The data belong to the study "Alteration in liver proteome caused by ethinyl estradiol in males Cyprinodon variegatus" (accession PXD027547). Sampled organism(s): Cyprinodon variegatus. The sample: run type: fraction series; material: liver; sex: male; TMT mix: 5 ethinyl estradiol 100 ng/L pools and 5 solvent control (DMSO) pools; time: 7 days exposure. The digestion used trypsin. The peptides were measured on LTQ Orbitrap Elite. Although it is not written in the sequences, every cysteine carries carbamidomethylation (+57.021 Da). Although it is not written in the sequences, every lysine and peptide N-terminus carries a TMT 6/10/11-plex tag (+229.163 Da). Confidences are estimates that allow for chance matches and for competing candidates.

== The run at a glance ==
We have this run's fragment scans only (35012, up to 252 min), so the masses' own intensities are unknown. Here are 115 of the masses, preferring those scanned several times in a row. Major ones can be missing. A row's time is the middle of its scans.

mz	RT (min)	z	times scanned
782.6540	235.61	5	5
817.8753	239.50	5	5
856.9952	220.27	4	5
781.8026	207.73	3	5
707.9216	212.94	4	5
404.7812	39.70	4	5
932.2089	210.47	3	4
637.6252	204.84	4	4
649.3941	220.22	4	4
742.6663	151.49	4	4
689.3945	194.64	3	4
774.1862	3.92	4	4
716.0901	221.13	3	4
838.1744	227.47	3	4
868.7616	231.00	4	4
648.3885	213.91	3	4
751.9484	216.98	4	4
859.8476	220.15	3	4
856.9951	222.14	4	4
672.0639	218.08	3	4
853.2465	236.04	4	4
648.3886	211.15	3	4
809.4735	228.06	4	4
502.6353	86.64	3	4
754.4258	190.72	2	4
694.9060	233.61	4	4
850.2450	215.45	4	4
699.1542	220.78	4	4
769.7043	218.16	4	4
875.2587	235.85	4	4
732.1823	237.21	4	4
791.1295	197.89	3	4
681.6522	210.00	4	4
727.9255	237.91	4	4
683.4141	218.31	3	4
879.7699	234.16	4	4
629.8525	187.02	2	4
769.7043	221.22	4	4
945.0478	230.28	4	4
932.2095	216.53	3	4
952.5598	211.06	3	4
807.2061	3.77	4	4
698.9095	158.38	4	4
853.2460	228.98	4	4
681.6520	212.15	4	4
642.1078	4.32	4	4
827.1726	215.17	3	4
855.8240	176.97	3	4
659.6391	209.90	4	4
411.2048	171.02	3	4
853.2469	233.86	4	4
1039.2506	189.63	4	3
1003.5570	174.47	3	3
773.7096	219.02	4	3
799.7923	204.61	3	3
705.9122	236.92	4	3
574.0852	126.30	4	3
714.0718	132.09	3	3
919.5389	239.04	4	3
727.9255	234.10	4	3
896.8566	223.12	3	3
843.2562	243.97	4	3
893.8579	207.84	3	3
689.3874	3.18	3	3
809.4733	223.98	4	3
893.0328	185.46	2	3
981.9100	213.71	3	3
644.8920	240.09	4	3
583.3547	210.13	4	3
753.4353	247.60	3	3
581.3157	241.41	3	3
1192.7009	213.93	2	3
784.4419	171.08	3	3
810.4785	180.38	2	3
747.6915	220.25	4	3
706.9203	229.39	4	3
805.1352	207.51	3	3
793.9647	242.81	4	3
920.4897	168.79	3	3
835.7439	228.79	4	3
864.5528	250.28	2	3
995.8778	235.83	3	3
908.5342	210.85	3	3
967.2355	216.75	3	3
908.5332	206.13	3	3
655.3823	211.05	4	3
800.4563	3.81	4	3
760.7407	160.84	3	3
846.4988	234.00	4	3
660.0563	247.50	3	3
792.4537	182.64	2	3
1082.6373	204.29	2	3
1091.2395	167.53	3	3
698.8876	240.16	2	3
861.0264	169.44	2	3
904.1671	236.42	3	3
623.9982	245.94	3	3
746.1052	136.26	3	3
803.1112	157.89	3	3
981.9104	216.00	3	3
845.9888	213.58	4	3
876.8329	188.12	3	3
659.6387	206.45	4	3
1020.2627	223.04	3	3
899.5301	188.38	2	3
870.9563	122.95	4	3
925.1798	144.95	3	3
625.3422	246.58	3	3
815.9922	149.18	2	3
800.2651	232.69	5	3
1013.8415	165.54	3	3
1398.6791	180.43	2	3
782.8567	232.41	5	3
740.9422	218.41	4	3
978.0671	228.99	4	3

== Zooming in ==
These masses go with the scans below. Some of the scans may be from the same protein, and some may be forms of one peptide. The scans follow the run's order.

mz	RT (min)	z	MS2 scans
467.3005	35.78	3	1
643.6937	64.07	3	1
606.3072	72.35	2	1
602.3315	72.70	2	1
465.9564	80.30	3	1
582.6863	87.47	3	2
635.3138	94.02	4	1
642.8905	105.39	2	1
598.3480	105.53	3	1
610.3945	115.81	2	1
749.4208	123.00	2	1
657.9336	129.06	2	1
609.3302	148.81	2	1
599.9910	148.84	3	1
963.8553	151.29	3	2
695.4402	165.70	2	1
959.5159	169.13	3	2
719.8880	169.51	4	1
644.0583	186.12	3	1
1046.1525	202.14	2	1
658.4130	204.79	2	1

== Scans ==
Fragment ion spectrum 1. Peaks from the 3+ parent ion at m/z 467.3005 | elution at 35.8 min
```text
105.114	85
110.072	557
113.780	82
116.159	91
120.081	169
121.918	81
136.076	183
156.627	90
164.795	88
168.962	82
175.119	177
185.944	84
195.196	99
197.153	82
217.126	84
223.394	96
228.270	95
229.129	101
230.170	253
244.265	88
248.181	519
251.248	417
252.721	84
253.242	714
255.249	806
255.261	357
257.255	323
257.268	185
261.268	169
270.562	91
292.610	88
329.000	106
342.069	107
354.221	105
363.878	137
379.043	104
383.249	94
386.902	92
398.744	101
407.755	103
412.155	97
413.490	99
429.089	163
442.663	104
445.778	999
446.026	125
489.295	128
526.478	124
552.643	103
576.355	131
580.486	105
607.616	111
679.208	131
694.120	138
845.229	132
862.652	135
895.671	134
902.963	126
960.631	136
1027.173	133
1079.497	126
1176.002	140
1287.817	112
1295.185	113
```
Explained peaks: -
Candidate sequences: unknown

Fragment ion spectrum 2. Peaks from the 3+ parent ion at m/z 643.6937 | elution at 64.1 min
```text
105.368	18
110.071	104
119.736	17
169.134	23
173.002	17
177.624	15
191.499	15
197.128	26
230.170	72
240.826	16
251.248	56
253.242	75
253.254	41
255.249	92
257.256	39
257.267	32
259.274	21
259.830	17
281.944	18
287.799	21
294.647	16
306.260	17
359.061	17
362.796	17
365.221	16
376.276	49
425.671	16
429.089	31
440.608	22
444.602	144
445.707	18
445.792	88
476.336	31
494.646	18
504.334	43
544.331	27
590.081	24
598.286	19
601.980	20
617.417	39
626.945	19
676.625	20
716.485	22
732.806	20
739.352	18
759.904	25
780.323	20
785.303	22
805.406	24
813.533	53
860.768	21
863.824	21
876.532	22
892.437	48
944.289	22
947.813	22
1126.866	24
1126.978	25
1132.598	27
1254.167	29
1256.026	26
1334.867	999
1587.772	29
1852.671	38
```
Explained peaks: 376.276 y1; 504.334 y2; 617.417 y3; 716.485 y4; 813.533 y5; 544.331 b3; 805.406 b5; 892.437 b6; 598.286 b9-H2O++; 110.071 imm H; 230.170 tag ion
Candidate sequences:
- VSQCTSSHPVIQK (confidence 90%)
From: Coiled-coil-helix-coiled-coil-helix domain containing 5 (A0A3Q2C6B0)

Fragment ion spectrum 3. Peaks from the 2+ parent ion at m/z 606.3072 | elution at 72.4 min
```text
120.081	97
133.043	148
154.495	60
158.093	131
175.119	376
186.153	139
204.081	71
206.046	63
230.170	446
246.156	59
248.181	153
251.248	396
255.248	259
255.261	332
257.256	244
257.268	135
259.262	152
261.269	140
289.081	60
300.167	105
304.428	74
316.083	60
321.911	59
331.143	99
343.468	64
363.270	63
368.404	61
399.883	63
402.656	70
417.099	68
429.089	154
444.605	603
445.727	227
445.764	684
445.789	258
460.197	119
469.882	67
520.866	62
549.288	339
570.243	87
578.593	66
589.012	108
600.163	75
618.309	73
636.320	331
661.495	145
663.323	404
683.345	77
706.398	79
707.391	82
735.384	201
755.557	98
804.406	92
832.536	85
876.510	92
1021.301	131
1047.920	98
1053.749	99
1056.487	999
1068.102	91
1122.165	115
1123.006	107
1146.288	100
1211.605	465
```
Explained peaks: 175.119 y1; 246.156 y2; 663.323 y6; 549.288 b3; 636.320 b4; 735.384 b5; 158.093 y1-NH3; 300.167 y3-NH3; 460.197 y4-NH3; 618.309 b4-H2O; 707.391 a5; 1211.605 precursor; 331.143 internal-VCA; 120.081 imm F; 133.043 imm C(cam); 230.170 tag ion
Candidate sequences:
- GFDSVCAAR (confidence 98%)
From: Epoxide hydrolase (A0A3Q2G855)

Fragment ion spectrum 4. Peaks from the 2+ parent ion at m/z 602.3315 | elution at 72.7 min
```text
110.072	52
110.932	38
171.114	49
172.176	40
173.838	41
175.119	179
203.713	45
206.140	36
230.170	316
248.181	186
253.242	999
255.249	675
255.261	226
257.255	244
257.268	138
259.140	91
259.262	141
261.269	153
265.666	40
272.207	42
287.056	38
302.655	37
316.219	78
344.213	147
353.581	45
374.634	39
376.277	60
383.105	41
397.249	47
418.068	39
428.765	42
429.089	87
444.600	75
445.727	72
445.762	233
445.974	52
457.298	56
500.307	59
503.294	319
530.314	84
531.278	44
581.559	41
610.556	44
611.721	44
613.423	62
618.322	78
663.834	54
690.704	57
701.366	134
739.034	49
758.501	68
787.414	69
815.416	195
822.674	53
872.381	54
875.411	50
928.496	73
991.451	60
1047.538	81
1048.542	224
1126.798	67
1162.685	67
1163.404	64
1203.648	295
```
Explained peaks: 175.119 y1; 503.294 y5; 618.322 y6; 344.213 b1; 457.298 b2; 701.366 b4; 815.416 b6; 928.496 b7; 259.140 y2-NH3; 316.219 a1; 787.414 a6; 1203.648 precursor; 230.170 tag ion
Candidate sequences:
- NLEDGGLTR (confidence 99%)
From: Epoxide hydrolase (A0A3Q2G855)

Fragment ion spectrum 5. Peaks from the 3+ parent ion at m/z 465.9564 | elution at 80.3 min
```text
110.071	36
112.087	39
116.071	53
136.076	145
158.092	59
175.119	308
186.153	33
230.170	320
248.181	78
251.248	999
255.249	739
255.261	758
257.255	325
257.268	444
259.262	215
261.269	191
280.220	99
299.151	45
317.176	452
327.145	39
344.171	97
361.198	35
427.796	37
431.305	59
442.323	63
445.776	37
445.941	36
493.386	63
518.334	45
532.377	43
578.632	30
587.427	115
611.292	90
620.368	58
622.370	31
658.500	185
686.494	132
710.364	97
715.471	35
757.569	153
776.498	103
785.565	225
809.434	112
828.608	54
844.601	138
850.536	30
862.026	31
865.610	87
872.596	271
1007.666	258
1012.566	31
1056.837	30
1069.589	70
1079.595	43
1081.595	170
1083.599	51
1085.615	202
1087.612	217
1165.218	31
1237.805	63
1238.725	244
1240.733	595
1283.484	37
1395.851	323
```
Explained peaks: 175.119 y1; 361.198 y2; 611.292 y4; 710.364 y5; 809.434 y6; 587.427 b1; 686.494 b2; 785.565 b3; 872.596 b4; 518.334 b5++; 158.092 y1-NH3; 344.171 y2-NH3; 427.796 b4-H2O++; 658.500 a2; 757.569 a3; 844.601 a4; 1395.851 precursor; 112.087 imm R-NH3; 136.076 imm Y; 230.170 tag ion
Candidate sequences:
- KVVSYWR (confidence 99%)
From: Epoxide hydrolase (A0A3Q2G855)

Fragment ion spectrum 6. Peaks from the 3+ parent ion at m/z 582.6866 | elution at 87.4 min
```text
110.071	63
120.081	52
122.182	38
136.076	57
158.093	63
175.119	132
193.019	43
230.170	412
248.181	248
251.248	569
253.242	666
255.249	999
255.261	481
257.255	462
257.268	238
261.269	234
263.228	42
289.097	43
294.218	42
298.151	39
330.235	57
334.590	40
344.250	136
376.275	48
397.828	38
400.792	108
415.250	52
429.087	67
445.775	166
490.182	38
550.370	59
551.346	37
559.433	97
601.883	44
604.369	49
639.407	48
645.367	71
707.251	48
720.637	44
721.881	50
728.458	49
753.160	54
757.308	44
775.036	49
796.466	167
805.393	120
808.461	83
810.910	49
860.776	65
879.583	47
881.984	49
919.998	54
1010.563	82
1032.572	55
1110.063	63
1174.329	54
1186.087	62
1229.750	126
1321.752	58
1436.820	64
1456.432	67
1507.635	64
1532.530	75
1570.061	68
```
Explained peaks: 175.119 y1; 645.367 y7; 805.393 y8; 294.218 b1++; 551.346 b5++; 1229.750 b7; 158.093 y1-NH3; 559.433 a1; 230.170 tag ion
Candidate sequences:
- KQLLCGAAIGTR (confidence 60%)
From: Inosine-5'-monophosphate dehydrogenase (IMPDH, A0A3Q2E0C2), if the peptide is right

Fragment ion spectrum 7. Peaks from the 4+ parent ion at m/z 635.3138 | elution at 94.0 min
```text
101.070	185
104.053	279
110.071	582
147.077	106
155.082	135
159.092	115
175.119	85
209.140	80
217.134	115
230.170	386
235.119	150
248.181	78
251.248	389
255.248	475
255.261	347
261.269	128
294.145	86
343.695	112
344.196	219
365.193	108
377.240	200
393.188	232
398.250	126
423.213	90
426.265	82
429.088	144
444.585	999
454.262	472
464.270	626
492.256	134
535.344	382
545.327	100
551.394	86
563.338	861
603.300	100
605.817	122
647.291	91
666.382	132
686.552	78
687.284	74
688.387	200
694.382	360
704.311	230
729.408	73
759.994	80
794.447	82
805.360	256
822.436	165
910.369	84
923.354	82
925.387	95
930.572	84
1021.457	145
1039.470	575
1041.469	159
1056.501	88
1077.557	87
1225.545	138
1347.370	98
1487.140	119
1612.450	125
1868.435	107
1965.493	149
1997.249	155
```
Explained peaks: 175.119 y1; 647.291 y5; 704.311 y6; 805.360 y7; 1039.470 y9; 1225.545 y10; 377.240 b1; 464.270 b2; 563.338 b3; 694.382 b4; 822.436 b5; 1077.557 b8; 687.284 y6-NH3; 925.387 y8-NH3; 1021.457 y9-H2O; 545.327 b3-H2O; 535.344 a3; 666.382 a4; 794.447 a5; 155.082 internal-PG; 235.119 internal-PH; 393.188 internal-PGTH; 423.213 internal-HVW; 492.256 internal-PGTHV; 101.070 imm Q; 104.053 imm M; 110.071 imm H; 159.092 imm W; 230.170 tag ion
Candidate sequences:
- FSVMQPGTHVWPHTGPTNCR (confidence 99%)
From: Un-named hu7910 (A0A3Q2CVJ3)

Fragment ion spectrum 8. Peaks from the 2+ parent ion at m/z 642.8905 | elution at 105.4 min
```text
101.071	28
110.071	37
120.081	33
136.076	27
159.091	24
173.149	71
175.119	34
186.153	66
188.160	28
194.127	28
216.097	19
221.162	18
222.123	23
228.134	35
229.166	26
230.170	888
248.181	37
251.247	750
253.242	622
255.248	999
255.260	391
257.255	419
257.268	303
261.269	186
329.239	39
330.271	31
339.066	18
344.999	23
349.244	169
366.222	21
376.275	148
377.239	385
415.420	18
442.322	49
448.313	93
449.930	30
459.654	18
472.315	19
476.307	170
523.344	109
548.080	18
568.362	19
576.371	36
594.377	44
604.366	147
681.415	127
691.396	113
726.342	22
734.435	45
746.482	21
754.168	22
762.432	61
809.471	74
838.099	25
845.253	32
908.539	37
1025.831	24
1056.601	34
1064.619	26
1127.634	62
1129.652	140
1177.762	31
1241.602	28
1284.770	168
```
Explained peaks: 376.275 y1; 523.344 y2; 594.377 y3; 681.415 y4; 809.471 y5; 908.539 y6; 377.239 b1; 476.307 b2; 604.366 b3; 691.396 b4; 762.432 b5; 349.244 a1; 448.313 a2; 576.371 a3; 734.435 a5; 1284.770 precursor; 101.071 imm Q; 120.081 imm F; 230.170 tag ion
Candidate sequences:
- FVQSAFK (confidence 99%)
From: Phosphoglucomutase 2 (A0A3Q2G2J3)

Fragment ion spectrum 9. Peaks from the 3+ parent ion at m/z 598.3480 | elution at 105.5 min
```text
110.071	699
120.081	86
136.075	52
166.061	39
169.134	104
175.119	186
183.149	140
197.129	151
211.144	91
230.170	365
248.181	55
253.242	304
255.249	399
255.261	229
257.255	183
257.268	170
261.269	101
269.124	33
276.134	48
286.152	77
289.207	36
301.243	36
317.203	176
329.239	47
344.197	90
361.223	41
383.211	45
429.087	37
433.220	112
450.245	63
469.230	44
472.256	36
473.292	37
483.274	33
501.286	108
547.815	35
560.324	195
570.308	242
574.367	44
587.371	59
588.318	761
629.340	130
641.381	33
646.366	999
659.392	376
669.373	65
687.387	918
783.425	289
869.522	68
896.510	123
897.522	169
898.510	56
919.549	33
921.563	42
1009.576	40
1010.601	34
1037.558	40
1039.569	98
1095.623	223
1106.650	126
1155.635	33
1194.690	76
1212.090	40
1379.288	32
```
Explained peaks: 175.119 y1; 450.245 y3; 646.366 y5; 783.425 y6; 896.510 y7; 1106.650 y9; 317.203 b1; 501.286 b3; 588.318 b4; 687.387 b5; 897.522 b7; 1010.601 b8; 286.152 y2-NH3; 433.220 y3-NH3; 629.340 y5-NH3; 483.274 b3-H2O; 570.308 b4-H2O; 669.373 b5-H2O; 289.207 a1; 473.292 a3; 560.324 a4; 659.392 a5; 169.134 internal-VP-CO; 183.149 internal-PI-CO; 197.129 internal-VP; 211.144 internal-PI; 276.134 internal-FQ; 344.197 internal-PVF; 472.256 internal-PVFQ; 110.071 imm H; 120.081 imm F; 230.170 tag ion
Candidate sequences:
- SPSSVPILHPVFQR (confidence 99%)
From: Bridge-like lipid transfer protein family member 3B (A0A3Q2CWD6)

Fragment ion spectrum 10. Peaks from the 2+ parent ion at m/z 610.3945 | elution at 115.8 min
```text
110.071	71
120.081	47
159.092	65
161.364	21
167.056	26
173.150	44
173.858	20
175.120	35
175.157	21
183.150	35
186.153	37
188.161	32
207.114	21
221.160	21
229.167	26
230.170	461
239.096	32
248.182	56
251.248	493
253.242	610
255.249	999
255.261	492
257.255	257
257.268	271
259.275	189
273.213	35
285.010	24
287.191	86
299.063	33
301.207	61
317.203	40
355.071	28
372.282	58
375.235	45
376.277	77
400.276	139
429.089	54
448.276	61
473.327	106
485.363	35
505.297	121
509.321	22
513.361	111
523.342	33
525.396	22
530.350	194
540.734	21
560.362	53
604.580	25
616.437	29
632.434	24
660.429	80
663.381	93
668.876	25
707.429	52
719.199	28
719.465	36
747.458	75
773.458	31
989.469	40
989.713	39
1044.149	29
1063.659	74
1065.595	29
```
Explained peaks: 376.277 y1; 473.327 y2; 560.362 y3; 707.429 y4; 287.191 b1; 400.276 b2; 513.361 b3; 660.429 b4; 747.458 b5; 372.282 a2; 485.363 a3; 632.434 a4; 719.465 a5; 120.081 imm F; 230.170 tag ion
Candidate sequences:
- GLIFSPK (confidence 45%)
- GLLFSPK (confidence 45%)
Leucine and isoleucine cannot be told apart here.
From: WASH complex subunit 5 (A0A3Q2DFL5)

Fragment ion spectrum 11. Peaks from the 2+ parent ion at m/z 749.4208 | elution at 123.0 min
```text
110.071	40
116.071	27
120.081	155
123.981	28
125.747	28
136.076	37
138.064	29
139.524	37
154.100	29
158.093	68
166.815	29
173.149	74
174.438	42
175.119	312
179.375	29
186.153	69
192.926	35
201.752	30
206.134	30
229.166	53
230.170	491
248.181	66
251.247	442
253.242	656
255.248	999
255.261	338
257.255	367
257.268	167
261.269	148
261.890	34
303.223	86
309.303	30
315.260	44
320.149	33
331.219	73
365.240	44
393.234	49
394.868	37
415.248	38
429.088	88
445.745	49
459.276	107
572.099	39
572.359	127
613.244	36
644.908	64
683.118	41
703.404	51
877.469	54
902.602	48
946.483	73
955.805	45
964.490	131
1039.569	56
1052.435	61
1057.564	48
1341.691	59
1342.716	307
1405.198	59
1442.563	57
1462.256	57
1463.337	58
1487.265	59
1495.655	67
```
Explained peaks: 175.119 y1; 1039.569 y9; 331.219 b1; 459.276 b2; 572.359 b3; 703.404 b4; 877.469 b6; 964.490 b7; 158.093 y1-NH3; 946.483 b7-H2O; 303.223 a1; 120.081 imm F; 230.170 tag ion
Candidate sequences:
- TQLMSSSFVLR (confidence 99%)
From: Bridge-like lipid transfer protein family member 3B (A0A3Q2CWD6)

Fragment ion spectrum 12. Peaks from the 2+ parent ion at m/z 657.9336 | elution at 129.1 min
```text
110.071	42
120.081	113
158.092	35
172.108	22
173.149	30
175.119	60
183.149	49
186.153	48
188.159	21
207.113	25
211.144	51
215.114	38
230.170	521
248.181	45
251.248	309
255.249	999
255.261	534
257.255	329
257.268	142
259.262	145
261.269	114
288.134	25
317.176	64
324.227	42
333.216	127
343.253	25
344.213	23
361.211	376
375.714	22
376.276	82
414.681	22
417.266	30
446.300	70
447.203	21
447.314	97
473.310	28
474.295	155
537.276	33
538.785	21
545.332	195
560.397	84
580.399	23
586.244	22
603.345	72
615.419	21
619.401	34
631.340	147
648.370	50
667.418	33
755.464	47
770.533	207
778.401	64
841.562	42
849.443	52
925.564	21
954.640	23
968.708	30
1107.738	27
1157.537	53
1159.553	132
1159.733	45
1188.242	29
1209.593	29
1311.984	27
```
Explained peaks: 376.276 y1; 447.314 y2; 560.397 y3; 770.533 y5; 841.562 y6; 361.211 b1; 474.295 b2; 545.332 b3; 755.464 b5; 333.216 a1; 446.300 a2; 324.227 internal-PIL; 230.170 tag ion
Candidate sequences:
- MIAPILAK (confidence 99%)
From: RPE-retinal G protein-coupled receptor (A0A3Q2FX00)

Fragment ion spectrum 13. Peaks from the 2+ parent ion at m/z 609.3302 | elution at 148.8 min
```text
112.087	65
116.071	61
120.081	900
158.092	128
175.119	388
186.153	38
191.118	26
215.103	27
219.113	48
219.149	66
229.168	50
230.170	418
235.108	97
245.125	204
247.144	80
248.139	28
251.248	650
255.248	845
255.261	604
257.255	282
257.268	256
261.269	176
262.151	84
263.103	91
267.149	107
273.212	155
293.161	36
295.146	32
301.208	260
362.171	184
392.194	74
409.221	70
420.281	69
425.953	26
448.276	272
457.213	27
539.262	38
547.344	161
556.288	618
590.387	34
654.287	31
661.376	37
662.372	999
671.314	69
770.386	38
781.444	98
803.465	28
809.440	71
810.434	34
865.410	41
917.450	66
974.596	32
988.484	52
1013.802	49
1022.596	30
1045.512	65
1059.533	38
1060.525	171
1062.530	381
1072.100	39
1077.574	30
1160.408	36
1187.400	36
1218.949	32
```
Explained peaks: 175.119 y1; 262.151 y2; 409.221 y3; 556.288 y4; 671.314 y5; 770.386 y6; 917.450 y7; 301.208 b1; 448.276 b2; 547.344 b3; 662.372 b4; 809.440 b5; 158.092 y1-NH3; 245.125 y2-NH3; 392.194 y3-NH3; 539.262 y4-NH3; 654.287 y5-NH3; 273.212 a1; 420.281 a2; 781.444 a5; 215.103 internal-VD; 219.149 internal-FV-CO; 235.108 internal-FS; 247.144 internal-FV; 263.103 internal-DF; 267.149 internal-FF-CO; 295.146 internal-FF; 362.171 internal-FVD; 112.087 imm R-NH3; 120.081 imm F; 230.170 tag ion
Candidate sequences:
- AFVDFFSR (confidence 99%)
From: Hydroxysteroid (17-beta) dehydrogenase 12b (A0A3Q2CDU9)

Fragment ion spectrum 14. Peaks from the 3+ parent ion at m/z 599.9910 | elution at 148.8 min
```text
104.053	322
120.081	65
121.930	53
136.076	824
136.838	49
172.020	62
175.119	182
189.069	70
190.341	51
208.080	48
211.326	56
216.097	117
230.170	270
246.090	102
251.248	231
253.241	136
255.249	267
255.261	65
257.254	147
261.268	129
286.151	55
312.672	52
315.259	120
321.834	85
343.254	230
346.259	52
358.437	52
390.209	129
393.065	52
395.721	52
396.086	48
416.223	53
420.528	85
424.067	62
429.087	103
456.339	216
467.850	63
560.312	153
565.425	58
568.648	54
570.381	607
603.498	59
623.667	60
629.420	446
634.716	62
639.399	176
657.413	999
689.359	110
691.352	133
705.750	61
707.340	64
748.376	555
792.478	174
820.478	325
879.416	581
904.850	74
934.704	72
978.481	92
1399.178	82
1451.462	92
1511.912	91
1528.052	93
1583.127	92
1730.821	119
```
Explained peaks: 175.119 y1; 390.209 y3; 560.312 y5; 691.352 y6; 748.376 y7; 879.416 y8; 978.481 y9; 343.254 b1; 456.339 b2; 570.381 b3; 657.413 b4; 820.478 b5; 286.151 y2-NH3; 639.399 b4-H2O; 315.259 a1; 629.420 a4; 792.478 a5; 189.069 internal-MG; 216.097 internal-SQ; 246.090 internal-GMG; 104.053 imm M; 136.076 imm Y; 230.170 tag ion
Candidate sequences:
- LLNSYVMGMGLSQR (confidence 99%)
From: Hydroxysteroid (17-beta) dehydrogenase 12b (A0A3Q2CDU9)

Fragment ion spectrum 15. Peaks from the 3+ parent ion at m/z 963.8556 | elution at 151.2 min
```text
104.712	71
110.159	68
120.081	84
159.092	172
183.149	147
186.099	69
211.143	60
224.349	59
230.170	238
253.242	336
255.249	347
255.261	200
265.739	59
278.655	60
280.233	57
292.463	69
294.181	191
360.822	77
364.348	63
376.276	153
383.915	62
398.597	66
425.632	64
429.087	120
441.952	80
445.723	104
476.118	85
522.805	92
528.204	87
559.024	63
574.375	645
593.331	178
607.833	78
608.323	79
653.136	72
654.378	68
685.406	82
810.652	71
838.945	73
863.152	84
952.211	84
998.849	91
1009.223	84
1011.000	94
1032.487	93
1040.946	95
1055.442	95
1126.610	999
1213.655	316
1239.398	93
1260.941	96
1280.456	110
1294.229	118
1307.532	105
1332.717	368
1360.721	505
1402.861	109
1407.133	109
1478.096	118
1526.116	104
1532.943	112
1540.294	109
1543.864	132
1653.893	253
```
Explained peaks: 376.276 y1; 574.375 y3; 838.945 y12++; 1126.610 b8; 1213.655 b9; 1360.721 b10; 685.406 y4-NH3; 1653.893 b13-H2O; 1332.717 a10; 120.081 imm F; 159.092 imm W; 230.170 tag ion
Candidate sequences:
- GRPQPFVDSFPLTVWACQPTK (confidence 90%)
From: Bridge-like lipid transfer protein family member 3B (A0A3Q2CWD6)

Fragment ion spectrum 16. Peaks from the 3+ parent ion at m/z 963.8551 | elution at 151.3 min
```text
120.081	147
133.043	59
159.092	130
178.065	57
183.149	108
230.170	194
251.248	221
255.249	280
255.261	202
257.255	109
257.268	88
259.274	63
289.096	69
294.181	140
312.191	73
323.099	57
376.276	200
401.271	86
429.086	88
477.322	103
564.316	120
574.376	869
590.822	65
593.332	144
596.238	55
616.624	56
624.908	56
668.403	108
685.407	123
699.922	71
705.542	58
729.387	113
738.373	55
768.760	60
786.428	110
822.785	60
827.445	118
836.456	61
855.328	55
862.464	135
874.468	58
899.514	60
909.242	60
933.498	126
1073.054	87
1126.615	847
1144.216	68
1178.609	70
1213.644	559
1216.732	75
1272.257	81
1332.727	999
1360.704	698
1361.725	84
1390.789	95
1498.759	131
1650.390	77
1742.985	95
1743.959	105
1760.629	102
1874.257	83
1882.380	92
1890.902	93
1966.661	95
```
Same precursor as scan 15 and at about the same time. Shared peaks include that scan's b8, b9, b10, y1 and y3.
Explained peaks: 376.276 y1; 477.322 y2; 574.376 y3; 862.464 y5; 933.498 y6; 668.403 b4; 1126.615 b8; 1213.644 b9; 1360.704 b10; 729.387 b11++; 836.456 b13++; 685.407 y4-NH3; 827.445 b13-H2O++; 1332.727 a10; 289.096 internal-CQ; 294.181 internal-PLT-H2O; 312.191 internal-PLT; 120.081 imm F; 133.043 imm C(cam); 159.092 imm W; 230.170 tag ion
Candidate sequences:
- GRPQPFVDSFPLTVWACQPTK (confidence 99%)
From: Bridge-like lipid transfer protein family member 3B (A0A3Q2CWD6)

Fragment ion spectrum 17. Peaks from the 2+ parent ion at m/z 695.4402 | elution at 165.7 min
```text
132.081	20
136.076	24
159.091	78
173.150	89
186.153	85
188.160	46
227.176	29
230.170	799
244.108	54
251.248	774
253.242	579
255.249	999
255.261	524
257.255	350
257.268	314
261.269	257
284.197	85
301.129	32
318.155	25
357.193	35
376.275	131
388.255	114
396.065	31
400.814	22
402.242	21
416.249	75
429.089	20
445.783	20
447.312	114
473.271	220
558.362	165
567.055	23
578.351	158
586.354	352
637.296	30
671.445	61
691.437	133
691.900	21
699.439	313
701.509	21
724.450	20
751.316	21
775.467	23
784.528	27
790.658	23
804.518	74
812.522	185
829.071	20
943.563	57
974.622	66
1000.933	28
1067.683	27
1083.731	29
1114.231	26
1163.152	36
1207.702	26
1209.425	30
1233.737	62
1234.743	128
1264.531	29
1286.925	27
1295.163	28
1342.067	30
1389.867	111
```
Explained peaks: 376.275 y1; 447.312 y2; 578.351 y3; 691.437 y4; 804.518 y5; 974.622 y7; 416.249 b1; 473.271 b2; 586.354 b3; 699.439 b4; 812.522 b5; 943.563 b6; 388.255 a1; 558.362 a3; 671.445 a4; 784.528 a5; 1389.867 precursor; 284.197 internal-GLL; 159.091 imm W; 230.170 tag ion
Candidate sequences:
- WGLLLMAK (confidence 99%)
From: Cytochrome P450 2K1-like (A0A3Q2FRU6)

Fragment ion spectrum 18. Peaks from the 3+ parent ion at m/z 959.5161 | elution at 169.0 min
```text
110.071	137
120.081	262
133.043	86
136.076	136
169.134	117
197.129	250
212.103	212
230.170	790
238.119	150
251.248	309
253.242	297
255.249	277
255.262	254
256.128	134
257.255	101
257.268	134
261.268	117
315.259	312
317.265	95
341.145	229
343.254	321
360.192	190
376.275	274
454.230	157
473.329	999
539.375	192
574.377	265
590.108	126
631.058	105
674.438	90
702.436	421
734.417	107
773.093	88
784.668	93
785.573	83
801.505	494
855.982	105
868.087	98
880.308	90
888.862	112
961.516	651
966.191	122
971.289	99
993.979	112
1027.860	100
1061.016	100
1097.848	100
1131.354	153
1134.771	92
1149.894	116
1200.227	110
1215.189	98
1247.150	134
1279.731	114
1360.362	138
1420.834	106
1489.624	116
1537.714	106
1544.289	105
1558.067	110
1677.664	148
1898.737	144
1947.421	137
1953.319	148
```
Explained peaks: 376.275 y1; 473.329 y2; 574.377 y3; 343.254 b1; 539.375 b3; 702.436 b4; 801.505 b5; 315.259 a1; 238.119 internal-PTG-H2O; 256.128 internal-PTG; 341.145 internal-PNE; 360.192 internal-PVY; 454.230 internal-PNEL; 110.071 imm H; 120.081 imm F; 133.043 imm C(cam); 136.076 imm Y; 230.170 tag ion
Candidate sequences:
- IPVYVPTGFACFPNELMHTPK (confidence 90%)
From: Epoxide hydrolase (A0A3Q2G855)

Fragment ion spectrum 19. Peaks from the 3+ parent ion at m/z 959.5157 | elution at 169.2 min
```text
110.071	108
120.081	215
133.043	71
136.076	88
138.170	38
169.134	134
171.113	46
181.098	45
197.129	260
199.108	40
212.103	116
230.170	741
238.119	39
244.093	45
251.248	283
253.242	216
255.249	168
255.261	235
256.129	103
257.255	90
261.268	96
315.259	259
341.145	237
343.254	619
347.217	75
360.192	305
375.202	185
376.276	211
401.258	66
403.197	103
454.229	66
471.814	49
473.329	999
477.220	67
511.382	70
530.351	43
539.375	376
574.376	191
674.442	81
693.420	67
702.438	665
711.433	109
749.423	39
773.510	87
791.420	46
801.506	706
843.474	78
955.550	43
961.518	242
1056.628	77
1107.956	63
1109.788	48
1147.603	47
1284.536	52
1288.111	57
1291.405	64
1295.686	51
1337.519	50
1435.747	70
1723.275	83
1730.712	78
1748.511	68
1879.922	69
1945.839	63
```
Same precursor as scan 18 and at about the same time. The peaks in common include scan 18's b1, b3, b4, b5, y1, y2 and y3.
Explained peaks: 376.276 y1; 473.329 y2; 574.376 y3; 711.433 y4; 1295.686 y9; 343.254 b1; 539.375 b3; 702.438 b4; 801.506 b5; 1056.628 b8; 693.420 y4-H2O; 347.217 y4-H2O++; 315.259 a1; 511.382 a3; 674.442 a4; 773.510 a5; 169.134 internal-PV-CO; 171.113 internal-PT-CO; 181.098 internal-PT-H2O; 197.129 internal-PV; 199.108 internal-PT; 212.103 internal-PN; 238.119 internal-PTG-H2O; 244.093 internal-NE; 256.129 internal-PTG; 341.145 internal-PNE; 360.192 internal-PVY; 403.197 internal-PTGF; 454.229 internal-PNEL; 110.071 imm H; 120.081 imm F; 133.043 imm C(cam); 136.076 imm Y; 230.170 tag ion
Candidate sequences:
- IPVYVPTGFACFPNELMHTPK (confidence 99%)
From: Epoxide hydrolase (A0A3Q2G855)

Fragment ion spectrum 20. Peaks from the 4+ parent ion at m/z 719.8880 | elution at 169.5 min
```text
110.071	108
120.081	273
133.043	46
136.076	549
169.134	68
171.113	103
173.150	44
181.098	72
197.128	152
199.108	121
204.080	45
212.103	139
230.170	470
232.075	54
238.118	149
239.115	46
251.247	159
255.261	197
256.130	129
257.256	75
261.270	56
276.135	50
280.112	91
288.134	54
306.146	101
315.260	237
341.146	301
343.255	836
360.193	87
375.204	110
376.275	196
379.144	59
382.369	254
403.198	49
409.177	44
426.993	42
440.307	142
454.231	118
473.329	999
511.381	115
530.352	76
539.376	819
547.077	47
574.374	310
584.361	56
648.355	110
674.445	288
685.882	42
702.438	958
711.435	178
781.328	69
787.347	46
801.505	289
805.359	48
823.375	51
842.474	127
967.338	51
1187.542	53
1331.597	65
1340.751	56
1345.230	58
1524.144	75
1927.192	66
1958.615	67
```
The same neutral mass as scan 19, in a different charge state and at about the same time. Recurring here: scan 19's b1, b3, b4, b5, y1, y2, y3 and y4.
Explained peaks: 376.275 y1; 473.329 y2; 574.374 y3; 711.435 y4; 842.474 y5; 648.355 y9++; 343.255 b1; 440.307 b2; 539.376 b3; 702.438 b4; 801.505 b5; 315.260 a1; 511.381 a3; 674.445 a4; 169.134 internal-PV-CO; 171.113 internal-PT-CO; 181.098 internal-PT-H2O; 197.128 internal-PV; 199.108 internal-PT; 204.080 internal-AC-CO; 212.103 internal-PN; 232.075 internal-AC; 238.118 internal-PTG-H2O; 239.115 internal-HT; 256.130 internal-PTG; 276.135 internal-GFA; 288.134 internal-TGF-H2O; 306.146 internal-TGF; 341.146 internal-PNE; 360.193 internal-PVY; 379.144 internal-FAC; 403.198 internal-PTGF; 454.231 internal-PNEL; 110.071 imm H; 120.081 imm F; 133.043 imm C(cam); 136.076 imm Y; 230.170 tag ion
Candidate sequences:
- IPVYVPTGFACFPNELMHTPK (confidence 99%)
From: Epoxide hydrolase (A0A3Q2G855)

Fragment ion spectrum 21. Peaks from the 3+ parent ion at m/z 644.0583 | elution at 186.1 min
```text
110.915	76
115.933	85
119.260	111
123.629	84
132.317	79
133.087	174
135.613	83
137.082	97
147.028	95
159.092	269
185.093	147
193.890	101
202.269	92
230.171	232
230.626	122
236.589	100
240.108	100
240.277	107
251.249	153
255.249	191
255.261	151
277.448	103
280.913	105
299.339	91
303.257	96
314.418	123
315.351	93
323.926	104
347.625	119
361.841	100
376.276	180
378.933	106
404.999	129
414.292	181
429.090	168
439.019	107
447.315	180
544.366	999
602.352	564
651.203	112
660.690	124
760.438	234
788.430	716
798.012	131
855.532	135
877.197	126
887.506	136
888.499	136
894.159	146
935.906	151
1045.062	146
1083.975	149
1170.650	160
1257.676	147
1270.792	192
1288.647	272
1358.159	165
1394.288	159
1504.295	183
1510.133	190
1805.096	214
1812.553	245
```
Explained peaks: 376.276 y1; 447.315 y2; 544.366 y3; 414.292 b2; 602.352 b4; 788.430 b5; 887.506 b6; 760.438 a5; 159.092 imm W; 230.171 tag ion
Candidate sequences:
- AIMGWVTTALLPAK (confidence 99%)
From: Hydroxysteroid (17-beta) dehydrogenase 12b (A0A3Q2CDU9)

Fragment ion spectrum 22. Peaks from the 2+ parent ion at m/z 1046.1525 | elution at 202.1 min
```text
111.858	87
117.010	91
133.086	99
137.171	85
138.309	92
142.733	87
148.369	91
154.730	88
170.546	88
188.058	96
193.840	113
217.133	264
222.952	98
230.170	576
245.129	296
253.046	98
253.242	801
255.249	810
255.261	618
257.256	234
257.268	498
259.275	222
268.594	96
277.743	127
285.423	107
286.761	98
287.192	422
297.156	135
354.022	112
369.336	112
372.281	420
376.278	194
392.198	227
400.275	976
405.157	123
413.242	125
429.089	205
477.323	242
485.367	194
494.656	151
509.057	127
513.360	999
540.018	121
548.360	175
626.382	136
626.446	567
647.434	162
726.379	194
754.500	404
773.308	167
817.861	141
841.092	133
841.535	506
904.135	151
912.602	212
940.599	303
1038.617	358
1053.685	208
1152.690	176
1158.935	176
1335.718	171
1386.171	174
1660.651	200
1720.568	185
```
Explained peaks: 376.278 y1; 477.323 y2; 548.360 y3; 647.434 y4; 1038.617 y7; 287.192 b1; 400.275 b2; 513.360 b3; 626.446 b4; 754.500 b5; 841.535 b6; 940.599 b7; 1053.685 b8; 372.281 a2; 485.367 a3; 912.602 a7; 392.198 internal-PFF; 230.170 tag ion
Candidate sequences:
- GIIIQSVLPFFVATK (confidence 99%)
From: Hydroxysteroid (17-beta) dehydrogenase 12b (A0A3Q2CDU9)

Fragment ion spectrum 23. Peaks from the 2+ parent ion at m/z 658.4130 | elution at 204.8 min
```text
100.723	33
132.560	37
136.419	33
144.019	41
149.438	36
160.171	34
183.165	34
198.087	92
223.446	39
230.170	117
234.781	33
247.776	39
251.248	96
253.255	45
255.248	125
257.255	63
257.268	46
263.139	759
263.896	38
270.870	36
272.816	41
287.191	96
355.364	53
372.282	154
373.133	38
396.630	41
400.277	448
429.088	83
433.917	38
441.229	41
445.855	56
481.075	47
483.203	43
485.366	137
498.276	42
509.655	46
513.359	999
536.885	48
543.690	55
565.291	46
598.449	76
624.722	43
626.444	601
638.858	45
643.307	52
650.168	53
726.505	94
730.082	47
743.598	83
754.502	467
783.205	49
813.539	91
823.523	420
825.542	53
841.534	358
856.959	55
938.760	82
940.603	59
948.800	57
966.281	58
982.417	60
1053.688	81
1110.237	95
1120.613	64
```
Compared with scan 22, this peptide measures about 775.48 Da lighter. Recurring here: scan 22's b1, b2, b3, b4, b5, b6, b7 and b8. Shifted by that mass: that scan's y7 to 263.139 (y2 here).
Explained peaks: 263.139 y2; 287.191 b1; 400.277 b2; 513.359 b3; 626.444 b4; 754.502 b5; 841.534 b6; 940.603 b7; 1053.688 b8; 823.523 b6-H2O; 372.282 a2; 485.366 a3; 598.449 a4; 726.505 a5; 813.539 a6; 230.170 tag ion
Candidate sequences:
- GIIIQSVLPF (confidence 99%)
From: Hydroxysteroid (17-beta) dehydrogenase 12b (A0A3Q2CDU9)

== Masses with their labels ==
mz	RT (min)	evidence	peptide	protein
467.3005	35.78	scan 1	unlabelled	-
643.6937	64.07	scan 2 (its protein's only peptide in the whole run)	VSQCTSSHPVIQK	Coiled-coil-helix-coiled-coil-helix domain containing 5 (A0A3Q2C6B0) (rests on one peptide)
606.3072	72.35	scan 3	GFDSVCAAR	Epoxide hydrolase (A0A3Q2G855)
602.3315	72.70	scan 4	NLEDGGLTR	Epoxide hydrolase (A0A3Q2G855)
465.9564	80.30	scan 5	KVVSYWR	Epoxide hydrolase (A0A3Q2G855)
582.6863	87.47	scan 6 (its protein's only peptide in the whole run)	KQLLCGAAIGTR (uncertain)	IMPDH, if the peptide is right (rests on one peptide)
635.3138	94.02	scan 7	FSVMQPGTHVWPHTGPTNCR	Un-named hu7910 (A0A3Q2CVJ3)
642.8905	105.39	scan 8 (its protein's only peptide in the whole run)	FVQSAFK	Phosphoglucomutase 2 (A0A3Q2G2J3) (rests on one peptide)
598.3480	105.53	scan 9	SPSSVPILHPVFQR	Bridge-like lipid transfer protein family member 3B (A0A3Q2CWD6)
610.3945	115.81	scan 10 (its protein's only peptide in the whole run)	GLIFSPK (I or L uncertain)	WASH complex subunit 5 (A0A3Q2DFL5) (rests on one peptide)
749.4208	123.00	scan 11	TQLMSSSFVLR	Bridge-like lipid transfer protein family member 3B (A0A3Q2CWD6)
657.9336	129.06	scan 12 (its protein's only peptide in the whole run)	MIAPILAK	RPE-retinal G protein-coupled receptor (A0A3Q2FX00) (rests on one peptide)
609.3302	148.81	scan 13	AFVDFFSR	Hydroxysteroid (17-beta) dehydrogenase 12b (A0A3Q2CDU9)
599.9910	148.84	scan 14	LLNSYVMGMGLSQR	Hydroxysteroid (17-beta) dehydrogenase 12b (A0A3Q2CDU9)
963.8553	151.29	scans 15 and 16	GRPQPFVDSFPLTVWACQPTK	Bridge-like lipid transfer protein family member 3B (A0A3Q2CWD6)
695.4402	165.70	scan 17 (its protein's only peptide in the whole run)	WGLLLMAK	Cytochrome P450 2K1-like (A0A3Q2FRU6) (rests on one peptide)
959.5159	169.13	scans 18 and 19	IPVYVPTGFACFPNELMHTPK	Epoxide hydrolase (A0A3Q2G855)
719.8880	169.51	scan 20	IPVYVPTGFACFPNELMHTPK	Epoxide hydrolase (A0A3Q2G855)
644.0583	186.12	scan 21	AIMGWVTTALLPAK	Hydroxysteroid (17-beta) dehydrogenase 12b (A0A3Q2CDU9)
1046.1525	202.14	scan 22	GIIIQSVLPFFVATK	Hydroxysteroid (17-beta) dehydrogenase 12b (A0A3Q2CDU9)
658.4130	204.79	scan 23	GIIIQSVLPF	Hydroxysteroid (17-beta) dehydrogenase 12b (A0A3Q2CDU9)

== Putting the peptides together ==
- Scans 3, 4, 5, 18, 19 and 20: 4 peptides of Epoxide hydrolase (A0A3Q2G855). These scans cover residues 92-98, 195-203, 338-346 and 388-408 of its 459 residues.
- Scans 9, 11, 15 and 16: 3 peptides of Bridge-like lipid transfer protein family member 3B (A0A3Q2CWD6). These scans cover residues 441-451, 636-649 and 703-723 of its 1420 residues.
- Scans 13, 14, 21, 22 and 23: 5 peptides of Hydroxysteroid (17-beta) dehydrogenase 12b (A0A3Q2CDU9). These scans cover residues 156-163, 173-187 and 225-252 of its 262 residues.